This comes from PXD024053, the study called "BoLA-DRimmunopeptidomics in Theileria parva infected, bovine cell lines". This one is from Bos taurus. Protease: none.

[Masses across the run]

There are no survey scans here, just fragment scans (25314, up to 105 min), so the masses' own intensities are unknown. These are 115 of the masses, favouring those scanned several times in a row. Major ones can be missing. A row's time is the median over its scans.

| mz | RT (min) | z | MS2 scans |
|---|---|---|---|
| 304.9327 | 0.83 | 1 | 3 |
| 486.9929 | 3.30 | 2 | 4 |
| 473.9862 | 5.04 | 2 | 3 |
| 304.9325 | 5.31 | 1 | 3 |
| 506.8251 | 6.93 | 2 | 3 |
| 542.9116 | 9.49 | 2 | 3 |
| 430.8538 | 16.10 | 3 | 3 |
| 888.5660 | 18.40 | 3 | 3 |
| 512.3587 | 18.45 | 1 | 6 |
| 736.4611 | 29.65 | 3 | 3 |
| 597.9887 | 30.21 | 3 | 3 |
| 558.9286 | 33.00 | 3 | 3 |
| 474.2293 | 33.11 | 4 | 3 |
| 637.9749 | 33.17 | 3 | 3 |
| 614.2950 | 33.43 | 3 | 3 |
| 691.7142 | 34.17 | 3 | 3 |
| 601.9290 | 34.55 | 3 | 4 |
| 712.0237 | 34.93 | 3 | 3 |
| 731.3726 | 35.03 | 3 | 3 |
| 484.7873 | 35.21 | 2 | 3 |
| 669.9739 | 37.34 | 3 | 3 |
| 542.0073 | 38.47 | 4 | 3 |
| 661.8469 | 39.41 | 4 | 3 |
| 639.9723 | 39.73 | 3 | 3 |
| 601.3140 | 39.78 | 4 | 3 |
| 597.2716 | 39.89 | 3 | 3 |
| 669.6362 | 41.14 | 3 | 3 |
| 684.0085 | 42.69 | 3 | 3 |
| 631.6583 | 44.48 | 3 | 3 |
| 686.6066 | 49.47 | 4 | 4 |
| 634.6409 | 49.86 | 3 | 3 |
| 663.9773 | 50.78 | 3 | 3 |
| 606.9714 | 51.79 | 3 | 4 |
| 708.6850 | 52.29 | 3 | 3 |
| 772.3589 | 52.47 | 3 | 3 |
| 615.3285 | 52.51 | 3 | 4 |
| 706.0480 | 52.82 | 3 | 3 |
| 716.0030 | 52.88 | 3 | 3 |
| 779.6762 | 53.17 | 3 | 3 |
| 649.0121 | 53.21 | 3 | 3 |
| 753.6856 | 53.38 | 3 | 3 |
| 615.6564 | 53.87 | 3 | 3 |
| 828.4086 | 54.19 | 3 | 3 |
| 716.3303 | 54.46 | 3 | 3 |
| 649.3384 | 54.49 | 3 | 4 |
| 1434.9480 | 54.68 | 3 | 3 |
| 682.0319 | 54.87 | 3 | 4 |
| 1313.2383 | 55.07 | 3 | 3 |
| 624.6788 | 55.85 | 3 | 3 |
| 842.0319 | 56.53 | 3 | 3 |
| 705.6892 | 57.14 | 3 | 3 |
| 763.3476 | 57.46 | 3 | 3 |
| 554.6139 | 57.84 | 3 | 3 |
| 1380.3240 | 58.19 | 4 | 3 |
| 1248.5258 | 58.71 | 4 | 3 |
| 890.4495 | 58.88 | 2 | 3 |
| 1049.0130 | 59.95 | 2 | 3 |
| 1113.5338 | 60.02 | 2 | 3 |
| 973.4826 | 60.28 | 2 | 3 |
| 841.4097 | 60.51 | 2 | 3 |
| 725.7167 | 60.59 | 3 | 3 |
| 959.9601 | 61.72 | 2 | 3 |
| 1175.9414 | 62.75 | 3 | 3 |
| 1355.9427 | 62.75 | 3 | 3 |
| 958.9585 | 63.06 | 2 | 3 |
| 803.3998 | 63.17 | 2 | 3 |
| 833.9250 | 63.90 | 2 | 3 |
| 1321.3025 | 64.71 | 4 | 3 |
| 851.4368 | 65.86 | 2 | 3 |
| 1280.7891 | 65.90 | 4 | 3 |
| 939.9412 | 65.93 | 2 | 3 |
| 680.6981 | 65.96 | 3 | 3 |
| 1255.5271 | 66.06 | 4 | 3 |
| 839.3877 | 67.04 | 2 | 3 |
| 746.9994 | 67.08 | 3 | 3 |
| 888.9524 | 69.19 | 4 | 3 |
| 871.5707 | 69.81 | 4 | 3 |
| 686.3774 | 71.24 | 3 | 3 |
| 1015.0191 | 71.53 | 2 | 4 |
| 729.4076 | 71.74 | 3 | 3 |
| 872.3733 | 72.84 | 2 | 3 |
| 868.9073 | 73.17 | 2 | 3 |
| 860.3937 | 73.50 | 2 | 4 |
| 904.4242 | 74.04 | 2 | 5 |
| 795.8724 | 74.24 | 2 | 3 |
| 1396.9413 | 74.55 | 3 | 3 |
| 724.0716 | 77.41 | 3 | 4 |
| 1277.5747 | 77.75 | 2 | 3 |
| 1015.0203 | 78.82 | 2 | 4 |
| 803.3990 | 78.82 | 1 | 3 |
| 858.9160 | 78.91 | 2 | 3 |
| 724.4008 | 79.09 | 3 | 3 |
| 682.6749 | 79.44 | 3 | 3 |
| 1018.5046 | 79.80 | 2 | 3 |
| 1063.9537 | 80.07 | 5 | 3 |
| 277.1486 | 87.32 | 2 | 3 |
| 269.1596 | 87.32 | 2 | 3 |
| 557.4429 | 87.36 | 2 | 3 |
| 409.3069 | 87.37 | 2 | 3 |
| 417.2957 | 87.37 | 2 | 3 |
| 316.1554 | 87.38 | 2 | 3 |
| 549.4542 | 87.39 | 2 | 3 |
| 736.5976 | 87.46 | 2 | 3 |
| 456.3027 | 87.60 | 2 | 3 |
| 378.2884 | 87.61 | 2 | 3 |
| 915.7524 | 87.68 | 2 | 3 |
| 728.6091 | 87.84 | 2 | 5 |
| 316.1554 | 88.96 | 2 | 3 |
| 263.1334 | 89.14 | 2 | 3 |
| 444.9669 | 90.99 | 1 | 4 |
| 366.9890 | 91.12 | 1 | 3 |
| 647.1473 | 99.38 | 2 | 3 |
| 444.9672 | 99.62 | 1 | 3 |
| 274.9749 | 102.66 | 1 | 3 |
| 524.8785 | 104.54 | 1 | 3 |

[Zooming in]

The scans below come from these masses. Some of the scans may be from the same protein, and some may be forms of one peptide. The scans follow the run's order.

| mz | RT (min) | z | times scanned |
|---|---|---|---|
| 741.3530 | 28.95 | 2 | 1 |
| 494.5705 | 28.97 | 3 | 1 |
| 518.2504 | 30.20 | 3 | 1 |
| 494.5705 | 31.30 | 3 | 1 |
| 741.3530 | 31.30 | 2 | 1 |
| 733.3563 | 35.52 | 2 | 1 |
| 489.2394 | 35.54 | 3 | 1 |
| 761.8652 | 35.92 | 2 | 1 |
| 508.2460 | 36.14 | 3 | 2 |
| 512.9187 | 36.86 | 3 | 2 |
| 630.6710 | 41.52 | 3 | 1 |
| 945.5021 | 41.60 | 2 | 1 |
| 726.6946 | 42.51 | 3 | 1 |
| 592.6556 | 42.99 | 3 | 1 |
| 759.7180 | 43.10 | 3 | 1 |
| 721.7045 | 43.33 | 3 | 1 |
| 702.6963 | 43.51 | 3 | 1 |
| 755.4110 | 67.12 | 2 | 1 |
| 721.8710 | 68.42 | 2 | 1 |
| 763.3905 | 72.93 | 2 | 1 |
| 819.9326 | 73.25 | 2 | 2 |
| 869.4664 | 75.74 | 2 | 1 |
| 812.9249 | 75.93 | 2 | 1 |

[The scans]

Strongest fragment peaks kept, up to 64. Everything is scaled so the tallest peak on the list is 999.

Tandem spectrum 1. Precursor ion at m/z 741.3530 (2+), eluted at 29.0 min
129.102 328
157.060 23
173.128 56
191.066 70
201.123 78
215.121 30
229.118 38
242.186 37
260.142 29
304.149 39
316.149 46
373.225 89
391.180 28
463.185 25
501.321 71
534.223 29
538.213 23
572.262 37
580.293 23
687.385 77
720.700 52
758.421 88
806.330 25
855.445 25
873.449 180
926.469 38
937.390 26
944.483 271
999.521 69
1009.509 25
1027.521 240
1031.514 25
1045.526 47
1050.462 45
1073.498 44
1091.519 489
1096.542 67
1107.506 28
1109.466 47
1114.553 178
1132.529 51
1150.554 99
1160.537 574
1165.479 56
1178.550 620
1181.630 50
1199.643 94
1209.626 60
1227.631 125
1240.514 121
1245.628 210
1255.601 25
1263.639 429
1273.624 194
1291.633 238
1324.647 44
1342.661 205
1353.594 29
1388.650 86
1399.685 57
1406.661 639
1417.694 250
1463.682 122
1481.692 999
Fragment annotation: {"191.066": "y2", "304.149": "y3", "391.180": "y4", "538.213": "y5", "1109.466": "y11", "1240.514": "y12", "1353.594": "y13", "242.186": "b2", "373.225": "b3", "501.321": "b4", "687.385": "b6", "758.421": "b7", "873.449": "b8", "944.483": "b9", "1091.519": "b10", "1178.550": "b11", "1291.633": "b12", "1406.661": "b13", "926.469": "b9-18", "1027.521": "b10-64", "1114.553": "b11-64", "1160.537": "b11-18", "1227.631": "b12-64", "1273.624": "b12-18", "1342.661": "b13-64", "1388.650": "b13-18", "1150.554": "a11", "1263.639": "a12", "1481.692": "precursor", "173.128": "internal SL-28", "201.123": "internal SL", "229.118": "internal LD", "260.142": "internal MK", "316.149": "internal SLD", "463.185": "internal M[+15.9949]SLD"}
Call: KIMKGEADAM[+15.9949]SLDG, 99%
Source protein: Serotransferrin (TF, Q29443)

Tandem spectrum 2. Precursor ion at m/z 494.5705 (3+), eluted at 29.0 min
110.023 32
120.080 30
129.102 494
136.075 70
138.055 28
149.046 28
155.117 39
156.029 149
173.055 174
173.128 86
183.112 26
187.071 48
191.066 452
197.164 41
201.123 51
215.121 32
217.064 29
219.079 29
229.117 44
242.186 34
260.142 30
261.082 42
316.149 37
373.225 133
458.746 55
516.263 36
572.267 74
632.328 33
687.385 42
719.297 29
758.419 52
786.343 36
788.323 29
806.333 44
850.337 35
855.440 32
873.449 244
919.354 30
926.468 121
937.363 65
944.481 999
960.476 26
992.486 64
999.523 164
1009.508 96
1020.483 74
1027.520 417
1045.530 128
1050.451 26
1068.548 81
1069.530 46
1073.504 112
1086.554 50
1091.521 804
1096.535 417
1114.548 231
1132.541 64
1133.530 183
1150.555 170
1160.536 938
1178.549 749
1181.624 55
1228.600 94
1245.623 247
The same neutral mass as scan 1, at another charge and at about the same time. The peaks in common include that scan's b3, b6, b7, b8, b9, b10, b11 and y2.
Fragment annotation: {"191.066": "y2", "242.186": "b2", "373.225": "b3", "687.385": "b6", "758.419": "b7", "873.449": "b8", "944.481": "b9", "1091.521": "b10", "1178.549": "b11", "173.055": "y2-18", "855.440": "b8-18", "926.468": "b9-18", "1027.520": "b10-64", "1073.504": "b10-18", "1114.548": "b11-64", "1160.536": "b11-18", "1150.555": "a11", "173.128": "internal SL-28", "183.112": "internal SL-18", "187.071": "internal GE", "201.123": "internal SL", "219.079": "internal AM[+15.9949]", "229.117": "internal LD", "260.142": "internal MK", "316.149": "internal SLD"}
Call: KIMKGEADAM[+15.9949]SLDG, 99%
Source protein: Serotransferrin (TF, Q29443)

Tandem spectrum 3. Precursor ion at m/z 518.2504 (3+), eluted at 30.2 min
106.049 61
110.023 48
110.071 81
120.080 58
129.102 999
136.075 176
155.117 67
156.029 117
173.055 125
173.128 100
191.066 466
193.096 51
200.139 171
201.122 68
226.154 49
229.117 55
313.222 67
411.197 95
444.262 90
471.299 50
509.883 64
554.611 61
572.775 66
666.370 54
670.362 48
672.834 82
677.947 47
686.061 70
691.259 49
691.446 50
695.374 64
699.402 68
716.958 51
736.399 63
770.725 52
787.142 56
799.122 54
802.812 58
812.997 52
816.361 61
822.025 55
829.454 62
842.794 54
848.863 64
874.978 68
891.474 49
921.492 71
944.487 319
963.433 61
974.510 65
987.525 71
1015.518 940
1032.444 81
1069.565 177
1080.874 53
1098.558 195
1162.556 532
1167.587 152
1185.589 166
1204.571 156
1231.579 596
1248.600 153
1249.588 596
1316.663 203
Against scan 1, the neutral mass is about 71.04 Da heavier. The peaks in common include that scan's y2. Shifted by that mass: that scan's b2 to 313.222 (b3 here), b3 to 444.262 (b4 here), b7 to 829.454 (b8 here), b8 to 944.487 (b9 here), b9 to 1015.518 (b10 here).
Fragment annotation: {"191.066": "y2", "200.139": "b2", "313.222": "b3", "444.262": "b4", "829.454": "b8", "944.487": "b9", "1015.518": "b10", "1162.556": "b11", "1249.588": "b12", "173.055": "y2-18", "1098.558": "b11-64", "572.775": "b11-18^2", "1185.589": "b12-64", "1231.579": "b12-18", "672.834": "b13-18^2", "987.525": "a10", "173.128": "internal SL-28", "201.122": "internal SL", "229.117": "internal LD"}
Call: AKIMKGEADAM[+15.9949]SLDG, 99%
Source protein: Serotransferrin (TF, Q29443)

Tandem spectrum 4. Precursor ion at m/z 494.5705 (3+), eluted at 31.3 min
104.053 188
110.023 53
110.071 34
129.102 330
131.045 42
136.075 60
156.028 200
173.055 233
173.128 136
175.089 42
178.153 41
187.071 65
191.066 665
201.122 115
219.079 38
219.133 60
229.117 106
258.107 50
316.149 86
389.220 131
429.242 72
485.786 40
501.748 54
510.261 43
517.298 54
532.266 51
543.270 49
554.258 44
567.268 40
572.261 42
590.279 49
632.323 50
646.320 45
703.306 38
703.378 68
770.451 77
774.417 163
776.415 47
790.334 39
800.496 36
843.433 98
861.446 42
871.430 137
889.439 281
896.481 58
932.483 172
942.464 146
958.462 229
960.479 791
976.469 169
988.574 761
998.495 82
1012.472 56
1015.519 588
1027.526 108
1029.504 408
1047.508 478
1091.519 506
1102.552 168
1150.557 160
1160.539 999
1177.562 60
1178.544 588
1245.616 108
Same precursor as scan 2, but 2 min later. A modification may sit on another residue here, which would move the fragments between the two sites. The peaks in common include scan 2's b10, b11 and y2.
Fragment annotation: {"191.066": "y2", "389.220": "b3", "703.378": "b6", "774.417": "b7", "889.439": "b8", "960.479": "b9", "1091.519": "b10", "1178.544": "b11", "646.320": "b12^2", "173.055": "y2-18", "871.430": "b8-18", "896.481": "b9-64", "942.464": "b9-18", "1027.526": "b10-64", "1160.539": "b11-18", "861.446": "a8", "932.483": "a9", "1150.557": "a11", "173.128": "internal SL-28", "187.071": "internal GE", "201.122": "internal SL", "219.079": "internal MS", "229.117": "internal LD", "258.107": "internal GEA", "316.149": "internal SLD", "104.053": "immonium M"}
Call: KIM[+15.9949]KGEADAMSLDG, 99%
Source protein: Serotransferrin (TF, Q29443)

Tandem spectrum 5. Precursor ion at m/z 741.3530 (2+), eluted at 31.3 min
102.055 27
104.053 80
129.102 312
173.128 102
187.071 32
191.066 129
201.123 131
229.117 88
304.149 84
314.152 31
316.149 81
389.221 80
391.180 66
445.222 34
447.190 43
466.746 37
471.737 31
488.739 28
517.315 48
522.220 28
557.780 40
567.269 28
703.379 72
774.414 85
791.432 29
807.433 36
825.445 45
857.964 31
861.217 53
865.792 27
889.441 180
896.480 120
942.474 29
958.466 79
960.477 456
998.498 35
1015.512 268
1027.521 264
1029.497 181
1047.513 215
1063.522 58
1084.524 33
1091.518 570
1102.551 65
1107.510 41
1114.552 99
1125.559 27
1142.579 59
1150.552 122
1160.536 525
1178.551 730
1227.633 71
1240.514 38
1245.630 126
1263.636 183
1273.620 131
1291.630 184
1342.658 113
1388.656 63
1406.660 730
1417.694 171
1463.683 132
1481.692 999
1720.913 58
The same precursor as scan 1, but 2 min later. A modification may sit on another residue here, which would move the fragments between the two sites. The peaks in common include scan 1's b10, b11, b12, b13, y2, y3, y4 and y12.
Fragment annotation: {"191.066": "y2", "304.149": "y3", "391.180": "y4", "522.220": "y5", "1240.514": "y12", "389.221": "b3", "517.315": "b4", "703.379": "b6", "774.414": "b7", "889.441": "b8", "445.222": "b8^2", "960.477": "b9", "1091.518": "b10", "1178.551": "b11", "1291.630": "b12", "1406.660": "b13", "825.445": "b8-64", "896.480": "b9-64", "942.474": "b9-18", "471.737": "b9-18^2", "1027.521": "b10-64", "1114.552": "b11-64", "1160.536": "b11-18", "1227.633": "b12-64", "1273.620": "b12-18", "1342.658": "b13-64", "1388.656": "b13-18", "1063.522": "a10", "1150.552": "a11", "1263.636": "a12", "1481.692": "precursor", "173.128": "internal SL-28", "187.071": "internal GE", "201.123": "internal SL", "229.117": "internal LD", "316.149": "internal SLD", "447.190": "internal MSLD", "102.055": "immonium E", "104.053": "immonium M"}
Call: KIM[+15.9949]KGEADAMSLDG, 99%
Source protein: Serotransferrin (TF, Q29443)

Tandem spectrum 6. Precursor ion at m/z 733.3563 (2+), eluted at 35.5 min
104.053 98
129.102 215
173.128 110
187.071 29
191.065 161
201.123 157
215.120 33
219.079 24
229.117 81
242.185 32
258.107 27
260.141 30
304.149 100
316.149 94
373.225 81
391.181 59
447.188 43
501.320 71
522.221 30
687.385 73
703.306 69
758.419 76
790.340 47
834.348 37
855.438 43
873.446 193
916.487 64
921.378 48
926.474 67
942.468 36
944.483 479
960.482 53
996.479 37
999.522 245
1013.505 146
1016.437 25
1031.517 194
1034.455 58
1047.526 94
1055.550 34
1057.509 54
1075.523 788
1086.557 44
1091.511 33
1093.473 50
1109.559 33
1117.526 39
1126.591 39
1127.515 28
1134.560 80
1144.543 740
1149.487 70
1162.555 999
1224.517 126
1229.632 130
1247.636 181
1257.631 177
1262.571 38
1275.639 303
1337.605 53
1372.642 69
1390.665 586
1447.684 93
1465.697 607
Against scan 2, the neutral mass is about 15.99 Da lighter. Recurring here: scan 2's b2, b3, b6, b7, b8, b9 and y2. Shifted by that mass: that scan's b10 to 1075.523, b11 to 1162.555.
Fragment annotation: {"191.065": "y2", "304.149": "y3", "391.181": "y4", "522.221": "y5", "1093.473": "y11", "1224.517": "y12", "1337.605": "y13", "242.185": "b2", "373.225": "b3", "501.320": "b4", "687.385": "b6", "758.419": "b7", "873.446": "b8", "944.483": "b9", "1075.523": "b10", "1162.555": "b11", "1275.639": "b12", "1390.665": "b13", "855.438": "b8-18", "926.474": "b9-18", "1057.509": "b10-18", "1144.543": "b11-18", "1257.631": "b12-18", "916.487": "a9", "1047.526": "a10", "1134.560": "a11", "1247.636": "a12", "1465.697": "precursor", "173.128": "internal SL-28", "187.071": "internal GE", "201.123": "internal SL", "219.079": "internal MS", "229.117": "internal LD", "258.107": "internal GEA", "260.141": "internal MK", "316.149": "internal SLD", "447.188": "internal MSLD", "104.053": "immonium M"}
Call: KIMKGEADAMSLDG, 99%
Source protein: Serotransferrin (TF, Q29443)

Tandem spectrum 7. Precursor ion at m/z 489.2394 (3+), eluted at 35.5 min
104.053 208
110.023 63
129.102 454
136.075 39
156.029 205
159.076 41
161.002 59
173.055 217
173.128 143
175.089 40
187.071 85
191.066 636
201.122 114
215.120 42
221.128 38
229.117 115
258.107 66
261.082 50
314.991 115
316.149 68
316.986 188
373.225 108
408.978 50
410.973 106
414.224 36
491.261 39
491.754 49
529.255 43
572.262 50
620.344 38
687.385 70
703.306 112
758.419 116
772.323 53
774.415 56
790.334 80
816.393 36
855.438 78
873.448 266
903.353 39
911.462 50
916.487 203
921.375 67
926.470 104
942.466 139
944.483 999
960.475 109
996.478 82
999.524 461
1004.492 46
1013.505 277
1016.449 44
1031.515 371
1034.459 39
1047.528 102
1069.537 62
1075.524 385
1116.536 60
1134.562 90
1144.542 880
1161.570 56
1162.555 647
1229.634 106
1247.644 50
The same neutral mass as scan 6, at another charge and at about the same time. The peaks in common include scan 6's b3, b6, b7, b8, b9, b10, b11 and y2.
Fragment annotation: {"191.066": "y2", "373.225": "b3", "687.385": "b6", "758.419": "b7", "873.448": "b8", "944.483": "b9", "1075.524": "b10", "1162.555": "b11", "173.055": "y2-18", "855.438": "b8-18", "926.470": "b9-18", "529.255": "b10-18^2", "1144.542": "b11-18", "916.487": "a9", "1047.528": "a10", "1134.562": "a11", "159.076": "internal GE-28", "173.128": "internal SL-28", "187.071": "internal GE", "201.122": "internal SL", "229.117": "internal LD", "258.107": "internal GEA", "316.149": "internal SLD", "104.053": "immonium M"}
Call: KIMKGEADAMSLDG, 99%
Source protein: Serotransferrin (TF, Q29443)

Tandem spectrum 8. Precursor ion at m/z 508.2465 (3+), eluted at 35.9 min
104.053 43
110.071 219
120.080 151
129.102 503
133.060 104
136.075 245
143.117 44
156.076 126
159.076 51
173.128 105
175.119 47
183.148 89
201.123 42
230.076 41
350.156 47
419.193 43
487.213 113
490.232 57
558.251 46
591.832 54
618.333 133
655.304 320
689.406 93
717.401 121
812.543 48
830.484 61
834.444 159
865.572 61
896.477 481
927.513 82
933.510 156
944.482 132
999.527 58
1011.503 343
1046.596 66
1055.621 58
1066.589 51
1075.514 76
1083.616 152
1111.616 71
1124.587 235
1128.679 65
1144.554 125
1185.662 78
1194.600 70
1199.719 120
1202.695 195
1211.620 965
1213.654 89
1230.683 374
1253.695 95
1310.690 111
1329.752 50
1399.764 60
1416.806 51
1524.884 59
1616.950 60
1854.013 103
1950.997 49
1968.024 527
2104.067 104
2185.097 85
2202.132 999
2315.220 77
Fragment annotation: {"133.060": "y2", "944.482": "b9", "1075.514": "b10", "230.076": "y3-18", "1144.554": "b11-18", "104.053": "immonium M"}
Call: KIMKGEADAMSLDGG, 60%
Source protein: Serotransferrin (TF, Q29443), if the peptide is right

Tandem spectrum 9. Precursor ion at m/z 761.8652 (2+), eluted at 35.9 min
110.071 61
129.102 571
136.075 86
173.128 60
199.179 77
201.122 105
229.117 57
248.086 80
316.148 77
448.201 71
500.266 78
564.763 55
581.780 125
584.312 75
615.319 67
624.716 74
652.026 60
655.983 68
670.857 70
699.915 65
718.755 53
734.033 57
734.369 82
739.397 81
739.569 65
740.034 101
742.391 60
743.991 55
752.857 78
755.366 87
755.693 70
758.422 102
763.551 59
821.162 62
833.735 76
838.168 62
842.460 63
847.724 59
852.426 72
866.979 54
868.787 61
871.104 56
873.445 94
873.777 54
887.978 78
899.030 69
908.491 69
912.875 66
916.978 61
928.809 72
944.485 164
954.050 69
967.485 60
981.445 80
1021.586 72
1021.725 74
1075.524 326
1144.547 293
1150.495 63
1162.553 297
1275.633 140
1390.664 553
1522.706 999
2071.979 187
Relative to scan 6, the neutral mass is about 57.02 Da heavier. The peaks in common include that scan's b7, b8, b9, b10, b11, b12 and b13. Moved by the same mass: scan 6's y2 to 248.086 (y3 here), y4 to 448.201 (y5 here), y11 to 1150.495 (y12 here).
Fragment annotation: {"248.086": "y3", "448.201": "y5", "1150.495": "y12", "758.422": "b7", "873.445": "b8", "944.485": "b9", "1075.524": "b10", "1162.553": "b11", "581.780": "b11^2", "1275.633": "b12", "1390.664": "b13", "1144.547": "b11-18", "752.857": "precursor-18^2", "1522.706": "precursor", "316.148": "internal SLD"}
Call: KIMKGEADAMSLDGG, 99%
Source protein: Serotransferrin (TF, Q29443)

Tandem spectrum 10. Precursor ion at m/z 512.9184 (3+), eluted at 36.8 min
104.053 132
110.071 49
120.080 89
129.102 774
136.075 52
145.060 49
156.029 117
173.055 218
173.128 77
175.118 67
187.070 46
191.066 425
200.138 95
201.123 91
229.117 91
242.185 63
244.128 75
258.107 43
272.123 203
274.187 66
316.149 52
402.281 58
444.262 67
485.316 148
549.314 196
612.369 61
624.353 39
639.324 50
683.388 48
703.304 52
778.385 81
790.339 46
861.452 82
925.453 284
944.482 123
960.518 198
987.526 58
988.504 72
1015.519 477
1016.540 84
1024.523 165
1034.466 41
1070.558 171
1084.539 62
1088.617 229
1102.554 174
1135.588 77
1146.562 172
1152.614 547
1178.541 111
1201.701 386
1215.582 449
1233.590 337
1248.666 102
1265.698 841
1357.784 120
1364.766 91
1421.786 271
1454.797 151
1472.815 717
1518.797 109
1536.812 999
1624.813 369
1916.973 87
Compared with scan 3, the neutral mass is about 16.00 Da lighter. The peaks in common include that scan's b2, b4, b9, b10 and y2. Shifted by that mass: that scan's b11 to 1146.562, b12 to 1233.590.
Fragment annotation: {"191.066": "y2", "200.138": "b2", "444.262": "b4", "944.482": "b9", "1015.519": "b10", "1146.562": "b11", "1233.590": "b12", "173.055": "y2-18", "1215.582": "b12-18", "987.526": "a10", "258.107": "internal GEA", "316.149": "internal SLD", "104.053": "immonium M"}
Call: AKIMKGEADAMSLDG, 98%
Source protein: Serotransferrin (TF, Q29443)

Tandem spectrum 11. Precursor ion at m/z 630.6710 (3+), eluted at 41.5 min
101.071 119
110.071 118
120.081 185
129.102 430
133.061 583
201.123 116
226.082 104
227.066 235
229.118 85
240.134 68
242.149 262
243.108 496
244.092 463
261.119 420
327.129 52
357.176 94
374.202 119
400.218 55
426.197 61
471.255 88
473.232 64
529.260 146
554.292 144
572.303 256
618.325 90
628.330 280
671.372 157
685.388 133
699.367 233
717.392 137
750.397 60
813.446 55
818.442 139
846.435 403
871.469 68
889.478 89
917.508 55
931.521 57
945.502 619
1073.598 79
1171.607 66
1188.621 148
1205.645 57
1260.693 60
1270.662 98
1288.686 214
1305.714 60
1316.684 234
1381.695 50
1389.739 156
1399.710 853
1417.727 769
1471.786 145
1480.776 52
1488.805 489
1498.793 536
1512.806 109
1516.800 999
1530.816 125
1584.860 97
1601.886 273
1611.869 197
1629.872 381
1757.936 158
Fragment annotation: {"133.061": "y1", "261.119": "y2", "374.202": "y3", "229.118": "b2", "529.260": "b5", "628.330": "b6", "699.367": "b7", "846.435": "b8", "945.502": "b9", "1073.598": "b10", "1188.621": "b11", "1316.684": "b12", "1417.727": "b13", "1516.800": "b14", "1629.872": "b15", "1757.936": "b16", "243.108": "y2-18", "244.092": "y2-17", "357.176": "y3-17", "1171.607": "b11-17", "1399.710": "b13-18", "1498.793": "b14-18", "1611.869": "b15-18", "201.123": "a2", "671.372": "a7", "818.442": "a8", "917.508": "a9", "1288.686": "a12", "1389.739": "a13", "1488.805": "a14", "1601.886": "a15", "242.149": "internal IQ", "400.218": "internal KGDV", "471.255": "internal VKDQ", "473.232": "internal KDQT", "101.071": "immonium Q", "120.081": "immonium F"}
Call: VEKGDVAFVKDQTVIQN, 99%
Source protein: Serotransferrin (TF, Q29443)

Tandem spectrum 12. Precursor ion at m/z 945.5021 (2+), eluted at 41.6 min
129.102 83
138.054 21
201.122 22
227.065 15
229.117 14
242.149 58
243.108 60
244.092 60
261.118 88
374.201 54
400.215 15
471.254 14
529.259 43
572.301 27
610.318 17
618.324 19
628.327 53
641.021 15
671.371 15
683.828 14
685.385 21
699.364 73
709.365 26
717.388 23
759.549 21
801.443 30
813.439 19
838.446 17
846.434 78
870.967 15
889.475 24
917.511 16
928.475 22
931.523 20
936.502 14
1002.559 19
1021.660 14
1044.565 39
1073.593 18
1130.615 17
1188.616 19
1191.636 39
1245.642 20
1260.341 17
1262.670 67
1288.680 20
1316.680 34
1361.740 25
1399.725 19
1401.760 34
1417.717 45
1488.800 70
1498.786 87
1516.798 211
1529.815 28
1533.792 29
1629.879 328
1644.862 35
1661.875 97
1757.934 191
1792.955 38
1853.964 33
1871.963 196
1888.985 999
The same neutral mass as scan 11, in a different charge state and at about the same time. The peaks in common include that scan's b11, b12, b13, b14, b15, b16, y2 and y3.
Fragment annotation: {"261.118": "y2", "374.201": "y3", "1044.565": "y9", "1191.636": "y10", "1262.670": "y11", "1361.740": "y12", "1533.792": "y14", "1661.875": "y15", "229.117": "b2", "529.259": "b5", "628.327": "b6", "699.364": "b7", "846.434": "b8", "1073.593": "b10", "1188.616": "b11", "1316.680": "b12", "1417.717": "b13", "709.365": "b13^2", "1516.798": "b14", "1629.879": "b15", "1757.934": "b16", "243.108": "y2-18", "244.092": "y2-17", "1245.642": "y11-17", "1644.862": "y15-17", "610.318": "b6-18", "928.475": "b9-17", "1399.725": "b13-18", "1498.786": "b14-18", "201.122": "a2", "671.371": "a7", "1288.680": "a12", "1488.800": "a14", "242.149": "internal IQ", "400.215": "internal KGDV", "471.254": "internal VKDQ"}
Call: VEKGDVAFVKDQTVIQN, 99%
Source protein: Serotransferrin (TF, Q29443)

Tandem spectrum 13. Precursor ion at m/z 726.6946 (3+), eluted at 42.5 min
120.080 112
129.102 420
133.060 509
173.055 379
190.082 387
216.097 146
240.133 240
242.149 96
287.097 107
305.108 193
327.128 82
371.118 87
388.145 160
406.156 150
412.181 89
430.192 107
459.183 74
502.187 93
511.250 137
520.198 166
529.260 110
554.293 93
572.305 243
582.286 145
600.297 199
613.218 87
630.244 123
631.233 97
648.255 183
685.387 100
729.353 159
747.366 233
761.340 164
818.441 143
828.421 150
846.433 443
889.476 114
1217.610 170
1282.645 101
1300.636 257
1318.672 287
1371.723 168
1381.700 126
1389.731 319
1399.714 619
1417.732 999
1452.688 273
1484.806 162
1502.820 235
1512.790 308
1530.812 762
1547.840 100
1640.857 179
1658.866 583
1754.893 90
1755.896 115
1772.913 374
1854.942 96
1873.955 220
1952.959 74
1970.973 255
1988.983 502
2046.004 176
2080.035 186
Fragment annotation: {"133.060": "y1", "190.082": "y2", "305.108": "y3", "406.156": "y4", "520.198": "y5", "648.255": "y6", "761.340": "y7", "430.192": "b4", "529.260": "b5", "600.297": "b6", "747.366": "b7", "846.433": "b8", "1217.610": "b11", "1417.732": "b13", "1530.812": "b14", "1658.866": "b15", "1772.913": "b16", "1873.955": "b17", "1988.983": "b18", "2046.004": "b19", "173.055": "y2-17", "287.097": "y3-18", "388.145": "y4-18", "502.187": "y5-18", "630.244": "y6-18", "631.233": "y6-17", "240.133": "b2-18", "412.181": "b4-18", "511.250": "b5-18", "582.286": "b6-18", "729.353": "b7-18", "828.421": "b8-18", "1399.714": "b13-18", "1512.790": "b14-18", "1640.857": "b15-18", "1754.893": "b16-18", "1755.896": "b16-17", "1970.973": "b18-18", "572.305": "a6", "818.441": "a8", "1389.731": "a13", "1502.820": "a14", "216.097": "internal NT", "242.149": "internal IQ", "459.183": "internal QNTD", "120.080": "immonium F"}
Call: EKGDVAFVKDQTVIQNTDGN, 99%
Source protein: Serotransferrin (TF, Q29443)

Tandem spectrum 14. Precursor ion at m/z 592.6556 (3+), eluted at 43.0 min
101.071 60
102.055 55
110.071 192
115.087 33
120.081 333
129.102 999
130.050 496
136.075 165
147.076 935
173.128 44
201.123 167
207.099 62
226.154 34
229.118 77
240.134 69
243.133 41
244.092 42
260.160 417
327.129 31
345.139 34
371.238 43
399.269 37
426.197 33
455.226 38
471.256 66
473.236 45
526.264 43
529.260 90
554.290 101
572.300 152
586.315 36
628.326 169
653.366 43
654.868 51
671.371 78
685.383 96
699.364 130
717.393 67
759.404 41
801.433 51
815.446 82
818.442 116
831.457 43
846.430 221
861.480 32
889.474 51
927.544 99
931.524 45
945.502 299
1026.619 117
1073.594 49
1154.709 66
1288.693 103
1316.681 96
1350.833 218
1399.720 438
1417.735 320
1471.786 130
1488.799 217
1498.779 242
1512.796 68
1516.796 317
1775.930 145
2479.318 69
Against scan 12, this peptide measures about 114.04 Da lighter. Shared peaks include that scan's b5, b6, b7, b8, b10, b12, b13 and b14. Moved by the same mass: scan 12's y2 to 147.076 (y1 here), y3 to 260.160 (y2 here).
Fragment annotation: {"147.076": "y1", "260.160": "y2", "831.457": "y7", "229.118": "b2", "529.260": "b5", "628.326": "b6", "699.364": "b7", "846.430": "b8", "945.502": "b9", "1073.594": "b10", "1316.681": "b12", "1417.735": "b13", "1516.796": "b14", "815.446": "b15^2", "130.050": "y1-17", "243.133": "y2-17", "1399.720": "b13-18", "1498.779": "b14-18", "201.123": "a2", "671.371": "a7", "818.442": "a8", "1288.693": "a12", "1488.799": "a14", "244.092": "internal DQ", "327.129": "internal DQT-18", "345.139": "internal DQT", "471.256": "internal VKDQ", "473.236": "internal KDQT", "101.071": "immonium Q", "102.055": "immonium E", "120.081": "immonium F"}
Call: VEKGDVAFVKDQTVIQ, 99%
Source protein: Serotransferrin (TF, Q29443)

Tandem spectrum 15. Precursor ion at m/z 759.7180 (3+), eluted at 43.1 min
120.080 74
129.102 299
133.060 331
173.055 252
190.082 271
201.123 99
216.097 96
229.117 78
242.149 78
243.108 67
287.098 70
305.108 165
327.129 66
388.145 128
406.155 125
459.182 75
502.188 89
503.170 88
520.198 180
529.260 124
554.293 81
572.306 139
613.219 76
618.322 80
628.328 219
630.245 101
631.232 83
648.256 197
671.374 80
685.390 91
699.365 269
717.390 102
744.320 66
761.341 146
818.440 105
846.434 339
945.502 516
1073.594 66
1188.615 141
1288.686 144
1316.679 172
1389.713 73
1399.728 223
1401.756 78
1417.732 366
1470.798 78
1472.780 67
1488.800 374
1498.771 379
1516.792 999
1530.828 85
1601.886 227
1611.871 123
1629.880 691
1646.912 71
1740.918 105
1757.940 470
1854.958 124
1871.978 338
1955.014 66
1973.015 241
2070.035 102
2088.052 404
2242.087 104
Against scan 13, the neutral mass is about 99.07 Da heavier. Recurring here: that scan's y1, y2, y3, y4, y5, y6 and y7. Moved by the same mass: scan 13's b4 to 529.260 (b5 here), b5 to 628.328 (b6 here), b6 to 699.365 (b7 here), b7 to 846.434 (b8 here), b8 to 945.502 (b9 here).
Fragment annotation: {"133.060": "y1", "190.082": "y2", "305.108": "y3", "406.155": "y4", "520.198": "y5", "648.256": "y6", "761.341": "y7", "229.117": "b2", "529.260": "b5", "628.328": "b6", "699.365": "b7", "846.434": "b8", "945.502": "b9", "1073.594": "b10", "1188.615": "b11", "1316.679": "b12", "1417.732": "b13", "1516.792": "b14", "1629.880": "b15", "1757.940": "b16", "1871.978": "b17", "1973.015": "b18", "2088.052": "b19", "173.055": "y2-17", "287.098": "y3-18", "388.145": "y4-18", "502.188": "y5-18", "503.170": "y5-17", "630.245": "y6-18", "631.232": "y6-17", "744.320": "y7-17", "1399.728": "b13-18", "1611.871": "b15-18", "1740.918": "b16-17", "1854.958": "b17-17", "1955.014": "b18-18", "2070.035": "b19-18", "201.123": "a2", "671.374": "a7", "818.440": "a8", "1288.686": "a12", "1488.800": "a14", "1601.886": "a15", "216.097": "internal NT", "242.149": "internal IQ", "243.108": "internal QN", "459.182": "internal QNTD", "120.080": "immonium F"}
Call: VEKGDVAFVKDQTVIQNTDGN, 99%
Source protein: Serotransferrin (TF, Q29443)

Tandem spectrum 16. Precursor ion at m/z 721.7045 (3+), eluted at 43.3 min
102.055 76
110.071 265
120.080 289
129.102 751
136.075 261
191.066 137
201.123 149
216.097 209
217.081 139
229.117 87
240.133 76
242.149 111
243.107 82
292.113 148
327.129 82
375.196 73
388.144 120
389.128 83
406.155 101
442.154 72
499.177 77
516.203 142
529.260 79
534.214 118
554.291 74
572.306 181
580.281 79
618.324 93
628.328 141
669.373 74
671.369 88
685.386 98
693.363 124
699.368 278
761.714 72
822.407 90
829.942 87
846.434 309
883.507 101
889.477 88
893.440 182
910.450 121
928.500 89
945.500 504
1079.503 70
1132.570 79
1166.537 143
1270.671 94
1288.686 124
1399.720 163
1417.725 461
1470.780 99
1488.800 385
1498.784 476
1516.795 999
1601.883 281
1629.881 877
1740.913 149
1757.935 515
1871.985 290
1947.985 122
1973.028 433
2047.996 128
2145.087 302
Against scan 15, the neutral mass is about 114.04 Da lighter. Shared peaks include scan 15's b8, b9, b13, b14, b15, b16, b17 and b18. Moved by the same mass: that scan's y3 to 191.066 (y2 here), y4 to 292.113 (y3 here), y5 to 406.155 (y4 here), y6 to 534.214 (y5 here).
Fragment annotation: {"191.066": "y2", "292.113": "y3", "406.155": "y4", "534.214": "y5", "229.117": "b2", "529.260": "b5", "628.328": "b6", "699.368": "b7", "846.434": "b8", "945.500": "b9", "1417.725": "b13", "1516.795": "b14", "1629.881": "b15", "1757.935": "b16", "1871.985": "b17", "1973.028": "b18", "388.144": "y4-18", "389.128": "y4-17", "516.203": "y5-18", "1399.720": "b13-18", "1498.784": "b14-18", "1740.913": "b16-17", "201.123": "a2", "671.369": "a7", "1488.800": "a14", "1601.883": "a15", "216.097": "internal NT", "217.081": "internal TD", "242.149": "internal IQ", "243.107": "internal QN", "102.055": "immonium E", "120.080": "immonium F"}
Call: VEKGDVAFVKDQTVIQNTDG, 99%
Source protein: Serotransferrin (TF, Q29443)

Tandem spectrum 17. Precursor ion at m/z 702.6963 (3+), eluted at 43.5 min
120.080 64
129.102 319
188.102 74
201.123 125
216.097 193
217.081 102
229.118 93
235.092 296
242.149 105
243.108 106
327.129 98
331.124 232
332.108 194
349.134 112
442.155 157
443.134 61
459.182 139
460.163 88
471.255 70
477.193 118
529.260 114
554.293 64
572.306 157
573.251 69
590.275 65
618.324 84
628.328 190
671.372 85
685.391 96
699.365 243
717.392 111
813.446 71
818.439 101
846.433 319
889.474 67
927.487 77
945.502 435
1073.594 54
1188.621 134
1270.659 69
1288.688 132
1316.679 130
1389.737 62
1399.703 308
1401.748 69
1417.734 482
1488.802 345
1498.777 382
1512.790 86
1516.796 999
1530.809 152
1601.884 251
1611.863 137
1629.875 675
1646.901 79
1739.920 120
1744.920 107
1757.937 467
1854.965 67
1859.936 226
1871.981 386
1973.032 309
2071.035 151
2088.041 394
Compared with scan 16, the neutral mass is about 57.02 Da lighter. Shared peaks include scan 16's b8, b9, b13, b14, b15, b16, b17 and b18. Shifted by that mass: scan 16's y3 to 235.092 (y2 here), y4 to 349.134 (y3 here), y5 to 477.193 (y4 here).
Fragment annotation: {"235.092": "y2", "349.134": "y3", "477.193": "y4", "590.275": "y5", "229.118": "b2", "529.260": "b5", "628.328": "b6", "699.365": "b7", "846.433": "b8", "945.502": "b9", "1073.594": "b10", "1188.621": "b11", "1316.679": "b12", "1417.734": "b13", "1516.796": "b14", "1629.875": "b15", "1757.937": "b16", "1871.981": "b17", "1973.032": "b18", "217.081": "y2-18", "331.124": "y3-18", "332.108": "y3-17", "459.182": "y4-18", "460.163": "y4-17", "573.251": "y5-17", "1859.936": "y17-18", "927.487": "b9-18", "1498.777": "b14-18", "1611.863": "b15-18", "1739.920": "b16-18", "1854.965": "b17-17", "201.123": "a2", "671.372": "a7", "818.439": "a8", "1288.688": "a12", "1389.737": "a13", "1488.802": "a14", "1601.884": "a15", "188.102": "internal NT-28", "216.097": "internal NT", "242.149": "internal IQ", "243.108": "internal QN", "471.255": "internal VKDQ", "120.080": "immonium F"}
Call: VEKGDVAFVKDQTVIQNTD, 99%
Source protein: Serotransferrin (TF, Q29443)

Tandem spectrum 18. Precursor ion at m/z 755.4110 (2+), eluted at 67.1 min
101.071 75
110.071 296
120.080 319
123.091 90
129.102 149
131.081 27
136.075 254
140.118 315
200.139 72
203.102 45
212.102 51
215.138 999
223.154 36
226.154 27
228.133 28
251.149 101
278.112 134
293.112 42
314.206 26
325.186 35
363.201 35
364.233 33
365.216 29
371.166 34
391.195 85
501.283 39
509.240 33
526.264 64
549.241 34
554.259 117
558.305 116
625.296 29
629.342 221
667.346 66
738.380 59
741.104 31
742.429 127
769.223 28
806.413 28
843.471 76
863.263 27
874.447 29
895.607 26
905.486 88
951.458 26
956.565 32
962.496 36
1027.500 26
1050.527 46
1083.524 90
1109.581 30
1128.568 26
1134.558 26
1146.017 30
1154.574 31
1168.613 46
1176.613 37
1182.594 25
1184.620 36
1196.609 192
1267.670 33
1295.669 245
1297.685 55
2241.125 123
Fragment annotation: {"215.138": "y2", "314.206": "y3", "843.471": "y9", "956.565": "y10", "278.112": "b3", "391.195": "b4", "554.259": "b5", "667.346": "b6", "738.380": "b7", "1083.524": "b11", "1196.609": "b12", "1295.669": "b13", "905.486": "b9-18", "363.201": "a4", "526.264": "a5", "1168.613": "a12", "136.075": "immonium Y"}
Call: GGYLYIAGKCGLVPV, 99%
Source protein: Serotransferrin (TF, Q29443)

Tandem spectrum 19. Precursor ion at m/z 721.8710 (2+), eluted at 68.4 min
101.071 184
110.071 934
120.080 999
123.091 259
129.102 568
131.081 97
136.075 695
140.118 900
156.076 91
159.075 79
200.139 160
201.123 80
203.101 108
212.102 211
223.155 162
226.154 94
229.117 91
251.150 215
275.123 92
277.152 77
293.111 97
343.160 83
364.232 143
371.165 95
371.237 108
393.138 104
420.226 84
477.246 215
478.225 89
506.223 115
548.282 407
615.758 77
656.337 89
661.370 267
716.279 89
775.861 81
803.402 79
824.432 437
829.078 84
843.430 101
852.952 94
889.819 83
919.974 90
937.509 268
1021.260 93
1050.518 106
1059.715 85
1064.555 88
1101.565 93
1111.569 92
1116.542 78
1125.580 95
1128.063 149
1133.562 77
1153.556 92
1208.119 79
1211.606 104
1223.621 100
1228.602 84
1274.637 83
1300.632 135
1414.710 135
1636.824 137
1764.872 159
Fragment annotation: {"420.226": "y4", "477.246": "y5", "548.282": "y6", "661.370": "y7", "824.432": "y8", "937.509": "y9", "229.117": "b2", "343.160": "b4", "506.223": "b5", "201.123": "a2", "478.225": "a5", "393.138": "internal DGGY", "136.075": "immonium Y"}
Call: LDGGYLYIAGKCGL, 99%
Source protein: Serotransferrin (TF, Q29443)

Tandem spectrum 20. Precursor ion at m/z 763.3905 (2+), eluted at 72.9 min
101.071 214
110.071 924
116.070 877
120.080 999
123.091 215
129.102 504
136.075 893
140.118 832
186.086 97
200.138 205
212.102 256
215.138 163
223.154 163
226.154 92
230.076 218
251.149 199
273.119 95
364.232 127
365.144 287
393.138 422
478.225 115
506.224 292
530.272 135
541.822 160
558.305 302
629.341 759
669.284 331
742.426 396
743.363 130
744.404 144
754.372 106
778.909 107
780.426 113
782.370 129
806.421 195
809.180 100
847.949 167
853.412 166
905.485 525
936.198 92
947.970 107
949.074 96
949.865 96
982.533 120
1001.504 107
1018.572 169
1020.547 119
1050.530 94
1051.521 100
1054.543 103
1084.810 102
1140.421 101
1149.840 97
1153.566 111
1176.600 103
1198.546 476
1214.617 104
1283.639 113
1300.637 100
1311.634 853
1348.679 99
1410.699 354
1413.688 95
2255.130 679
Fragment annotation: {"116.070": "y1", "215.138": "y2", "744.404": "y8", "1020.547": "y10", "230.076": "b3", "393.138": "b4", "506.224": "b5", "669.284": "b6", "782.370": "b7", "853.412": "b8", "1198.546": "b12", "1311.634": "b13", "1410.699": "b14", "365.144": "a4", "478.225": "a5", "1283.639": "a13", "754.372": "precursor-18^2", "136.075": "immonium Y"}
Call: DGGYLYIAGKCGLVP, 99%
Source protein: Serotransferrin (TF, Q29443)

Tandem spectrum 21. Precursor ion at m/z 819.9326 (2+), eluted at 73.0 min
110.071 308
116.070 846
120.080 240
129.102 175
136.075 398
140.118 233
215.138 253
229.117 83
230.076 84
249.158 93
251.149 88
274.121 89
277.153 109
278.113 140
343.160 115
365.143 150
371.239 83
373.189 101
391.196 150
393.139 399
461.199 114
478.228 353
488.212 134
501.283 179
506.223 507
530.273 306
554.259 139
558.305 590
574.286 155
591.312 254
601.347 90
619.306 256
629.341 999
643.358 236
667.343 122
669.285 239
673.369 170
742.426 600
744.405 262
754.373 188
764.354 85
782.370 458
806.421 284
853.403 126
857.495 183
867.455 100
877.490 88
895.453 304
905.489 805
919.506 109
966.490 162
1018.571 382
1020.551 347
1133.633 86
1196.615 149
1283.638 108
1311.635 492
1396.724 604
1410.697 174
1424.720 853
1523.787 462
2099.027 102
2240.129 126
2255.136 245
Relative to scan 20, this peptide measures about 113.08 Da heavier. The peaks in common include scan 20's y1, y2, y8 and y10. Moved by the same mass: that scan's b3 to 343.160 (b4 here), b4 to 506.223 (b5 here), b5 to 619.306 (b6 here), b6 to 782.370 (b7 here), b7 to 895.453 (b8 here).
Fragment annotation: {"116.070": "y1", "215.138": "y2", "673.369": "y7", "744.405": "y8", "857.495": "y9", "1020.551": "y10", "1133.633": "y11", "229.117": "b2", "343.160": "b4", "506.223": "b5", "619.306": "b6", "782.370": "b7", "895.453": "b8", "966.490": "b9", "1311.635": "b13", "1424.720": "b14", "1523.787": "b15", "488.212": "b5-18", "764.354": "b7-18", "478.228": "a5", "591.312": "a6", "754.373": "a7", "867.455": "a8", "1283.638": "a13", "1396.724": "a14", "230.076": "internal DGG", "274.121": "internal CGL", "278.113": "internal GGY", "373.189": "internal CGLV", "391.196": "internal GGYL", "393.139": "internal DGGY", "136.075": "immonium Y"}
Call: LDGGYLYIAGKCGLVP, 99%
Source protein: Serotransferrin (TF, Q29443)

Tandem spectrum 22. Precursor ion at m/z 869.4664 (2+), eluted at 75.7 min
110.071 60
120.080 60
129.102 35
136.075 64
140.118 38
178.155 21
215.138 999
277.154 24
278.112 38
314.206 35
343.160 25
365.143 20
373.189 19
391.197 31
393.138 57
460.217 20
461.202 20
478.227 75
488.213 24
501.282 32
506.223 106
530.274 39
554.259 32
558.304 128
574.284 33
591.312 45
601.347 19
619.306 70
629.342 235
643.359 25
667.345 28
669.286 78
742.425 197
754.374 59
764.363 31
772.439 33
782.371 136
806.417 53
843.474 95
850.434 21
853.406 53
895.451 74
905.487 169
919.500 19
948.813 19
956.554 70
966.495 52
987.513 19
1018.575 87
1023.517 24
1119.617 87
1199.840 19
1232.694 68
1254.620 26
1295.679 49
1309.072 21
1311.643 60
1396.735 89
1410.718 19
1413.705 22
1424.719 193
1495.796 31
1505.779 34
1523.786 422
Compared with scan 21, the neutral mass is about 99.07 Da heavier. Shared peaks include that scan's b5, b6, b7, b8, b9, b13, b14 and b15. Shifted by that mass: that scan's y1 to 215.138 (y2 here), y2 to 314.206 (y3 here), y7 to 772.439 (y8 here), y8 to 843.474 (y9 here), y9 to 956.554 (y10 here).
Fragment annotation: {"215.138": "y2", "314.206": "y3", "772.439": "y8", "843.474": "y9", "956.554": "y10", "1119.617": "y11", "1232.694": "y12", "343.160": "b4", "506.223": "b5", "619.306": "b6", "782.371": "b7", "895.451": "b8", "966.495": "b9", "1023.517": "b10", "1254.620": "b12", "1311.643": "b13", "1424.719": "b14", "1523.786": "b15", "488.213": "b5-18", "764.363": "b7-18", "1505.779": "b15-18", "478.227": "a5", "591.312": "a6", "754.374": "a7", "1495.796": "a15", "277.154": "internal YL", "278.112": "internal GGY", "373.189": "internal CGLV", "391.197": "internal GGYL", "393.138": "internal DGGY", "136.075": "immonium Y"}
Call: LDGGYLYIAGKCGLVPV, 99%
Source protein: Serotransferrin (TF, Q29443)

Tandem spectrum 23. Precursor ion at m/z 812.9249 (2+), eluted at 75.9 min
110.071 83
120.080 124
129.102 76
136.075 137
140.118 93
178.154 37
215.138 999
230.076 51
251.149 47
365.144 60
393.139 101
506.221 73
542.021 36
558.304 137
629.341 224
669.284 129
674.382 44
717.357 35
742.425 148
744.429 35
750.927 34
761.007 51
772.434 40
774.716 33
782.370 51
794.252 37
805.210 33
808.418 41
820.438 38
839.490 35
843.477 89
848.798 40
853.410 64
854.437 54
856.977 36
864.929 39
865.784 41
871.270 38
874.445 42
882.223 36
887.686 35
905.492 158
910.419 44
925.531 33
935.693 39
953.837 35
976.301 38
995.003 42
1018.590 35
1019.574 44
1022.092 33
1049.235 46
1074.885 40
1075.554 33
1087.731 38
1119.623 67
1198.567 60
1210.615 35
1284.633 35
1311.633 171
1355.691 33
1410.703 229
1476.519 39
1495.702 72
Compared with scan 20, the neutral mass is about 99.07 Da heavier. Shared peaks include that scan's b3, b4, b5, b6, b7, b8, b13 and b14. Moved by the same mass: scan 20's y1 to 215.138 (y2 here), y8 to 843.477 (y9 here), y10 to 1119.623 (y11 here).
Fragment annotation: {"215.138": "y2", "772.434": "y8", "843.477": "y9", "1119.623": "y11", "230.076": "b3", "393.139": "b4", "506.221": "b5", "669.284": "b6", "782.370": "b7", "853.410": "b8", "910.419": "b9", "1311.633": "b13", "1410.703": "b14", "365.144": "a4", "136.075": "immonium Y"}
Call: DGGYLYIAGKCGLVPV, 99%
Source protein: Serotransferrin (TF, Q29443)

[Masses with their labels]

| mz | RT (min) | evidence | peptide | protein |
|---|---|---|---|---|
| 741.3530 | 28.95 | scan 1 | KIMKGEADAM[+15.9949]SLDG | TF |
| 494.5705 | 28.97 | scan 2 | KIMKGEADAM[+15.9949]SLDG | TF |
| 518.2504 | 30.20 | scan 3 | AKIMKGEADAM[+15.9949]SLDG | TF |
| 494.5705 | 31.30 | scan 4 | KIM[+15.9949]KGEADAMSLDG | TF |
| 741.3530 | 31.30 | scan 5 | KIM[+15.9949]KGEADAMSLDG | TF |
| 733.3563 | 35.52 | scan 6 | KIMKGEADAMSLDG | TF |
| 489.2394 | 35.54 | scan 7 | KIMKGEADAMSLDG | TF |
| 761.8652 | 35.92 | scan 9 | KIMKGEADAMSLDGG | TF |
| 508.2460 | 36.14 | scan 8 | KIMKGEADAMSLDGG (uncertain) | TF, if the peptide is right |
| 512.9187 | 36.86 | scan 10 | AKIMKGEADAMSLDG | TF |
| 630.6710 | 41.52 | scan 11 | VEKGDVAFVKDQTVIQN | TF |
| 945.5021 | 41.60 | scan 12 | VEKGDVAFVKDQTVIQN | TF |
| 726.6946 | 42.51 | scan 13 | EKGDVAFVKDQTVIQNTDGN | TF |
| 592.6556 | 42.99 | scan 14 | VEKGDVAFVKDQTVIQ | TF |
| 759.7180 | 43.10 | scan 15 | VEKGDVAFVKDQTVIQNTDGN | TF |
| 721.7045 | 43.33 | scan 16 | VEKGDVAFVKDQTVIQNTDG | TF |
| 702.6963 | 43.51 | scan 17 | VEKGDVAFVKDQTVIQNTD | TF |
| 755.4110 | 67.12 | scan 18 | GGYLYIAGKCGLVPV | TF |
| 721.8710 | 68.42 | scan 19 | LDGGYLYIAGKCGL | TF |
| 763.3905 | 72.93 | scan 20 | DGGYLYIAGKCGLVP | TF |
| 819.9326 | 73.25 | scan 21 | LDGGYLYIAGKCGLVP | TF |
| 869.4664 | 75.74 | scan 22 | LDGGYLYIAGKCGLVPV | TF |
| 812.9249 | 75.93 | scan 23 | DGGYLYIAGKCGLVPV | TF |

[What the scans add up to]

- Scans 1, 2, 3, 4, 5, 6, 7, 9, 10, 11, 12, 13, 14, 15, 16, 17, 18, 19, 20, 21, 22 and 23: 15 peptides of Serotransferrin (TF, Q29443). These scans cover residues 401-429 and 551-571 of its 704 residues. Scan 8 may belong here too.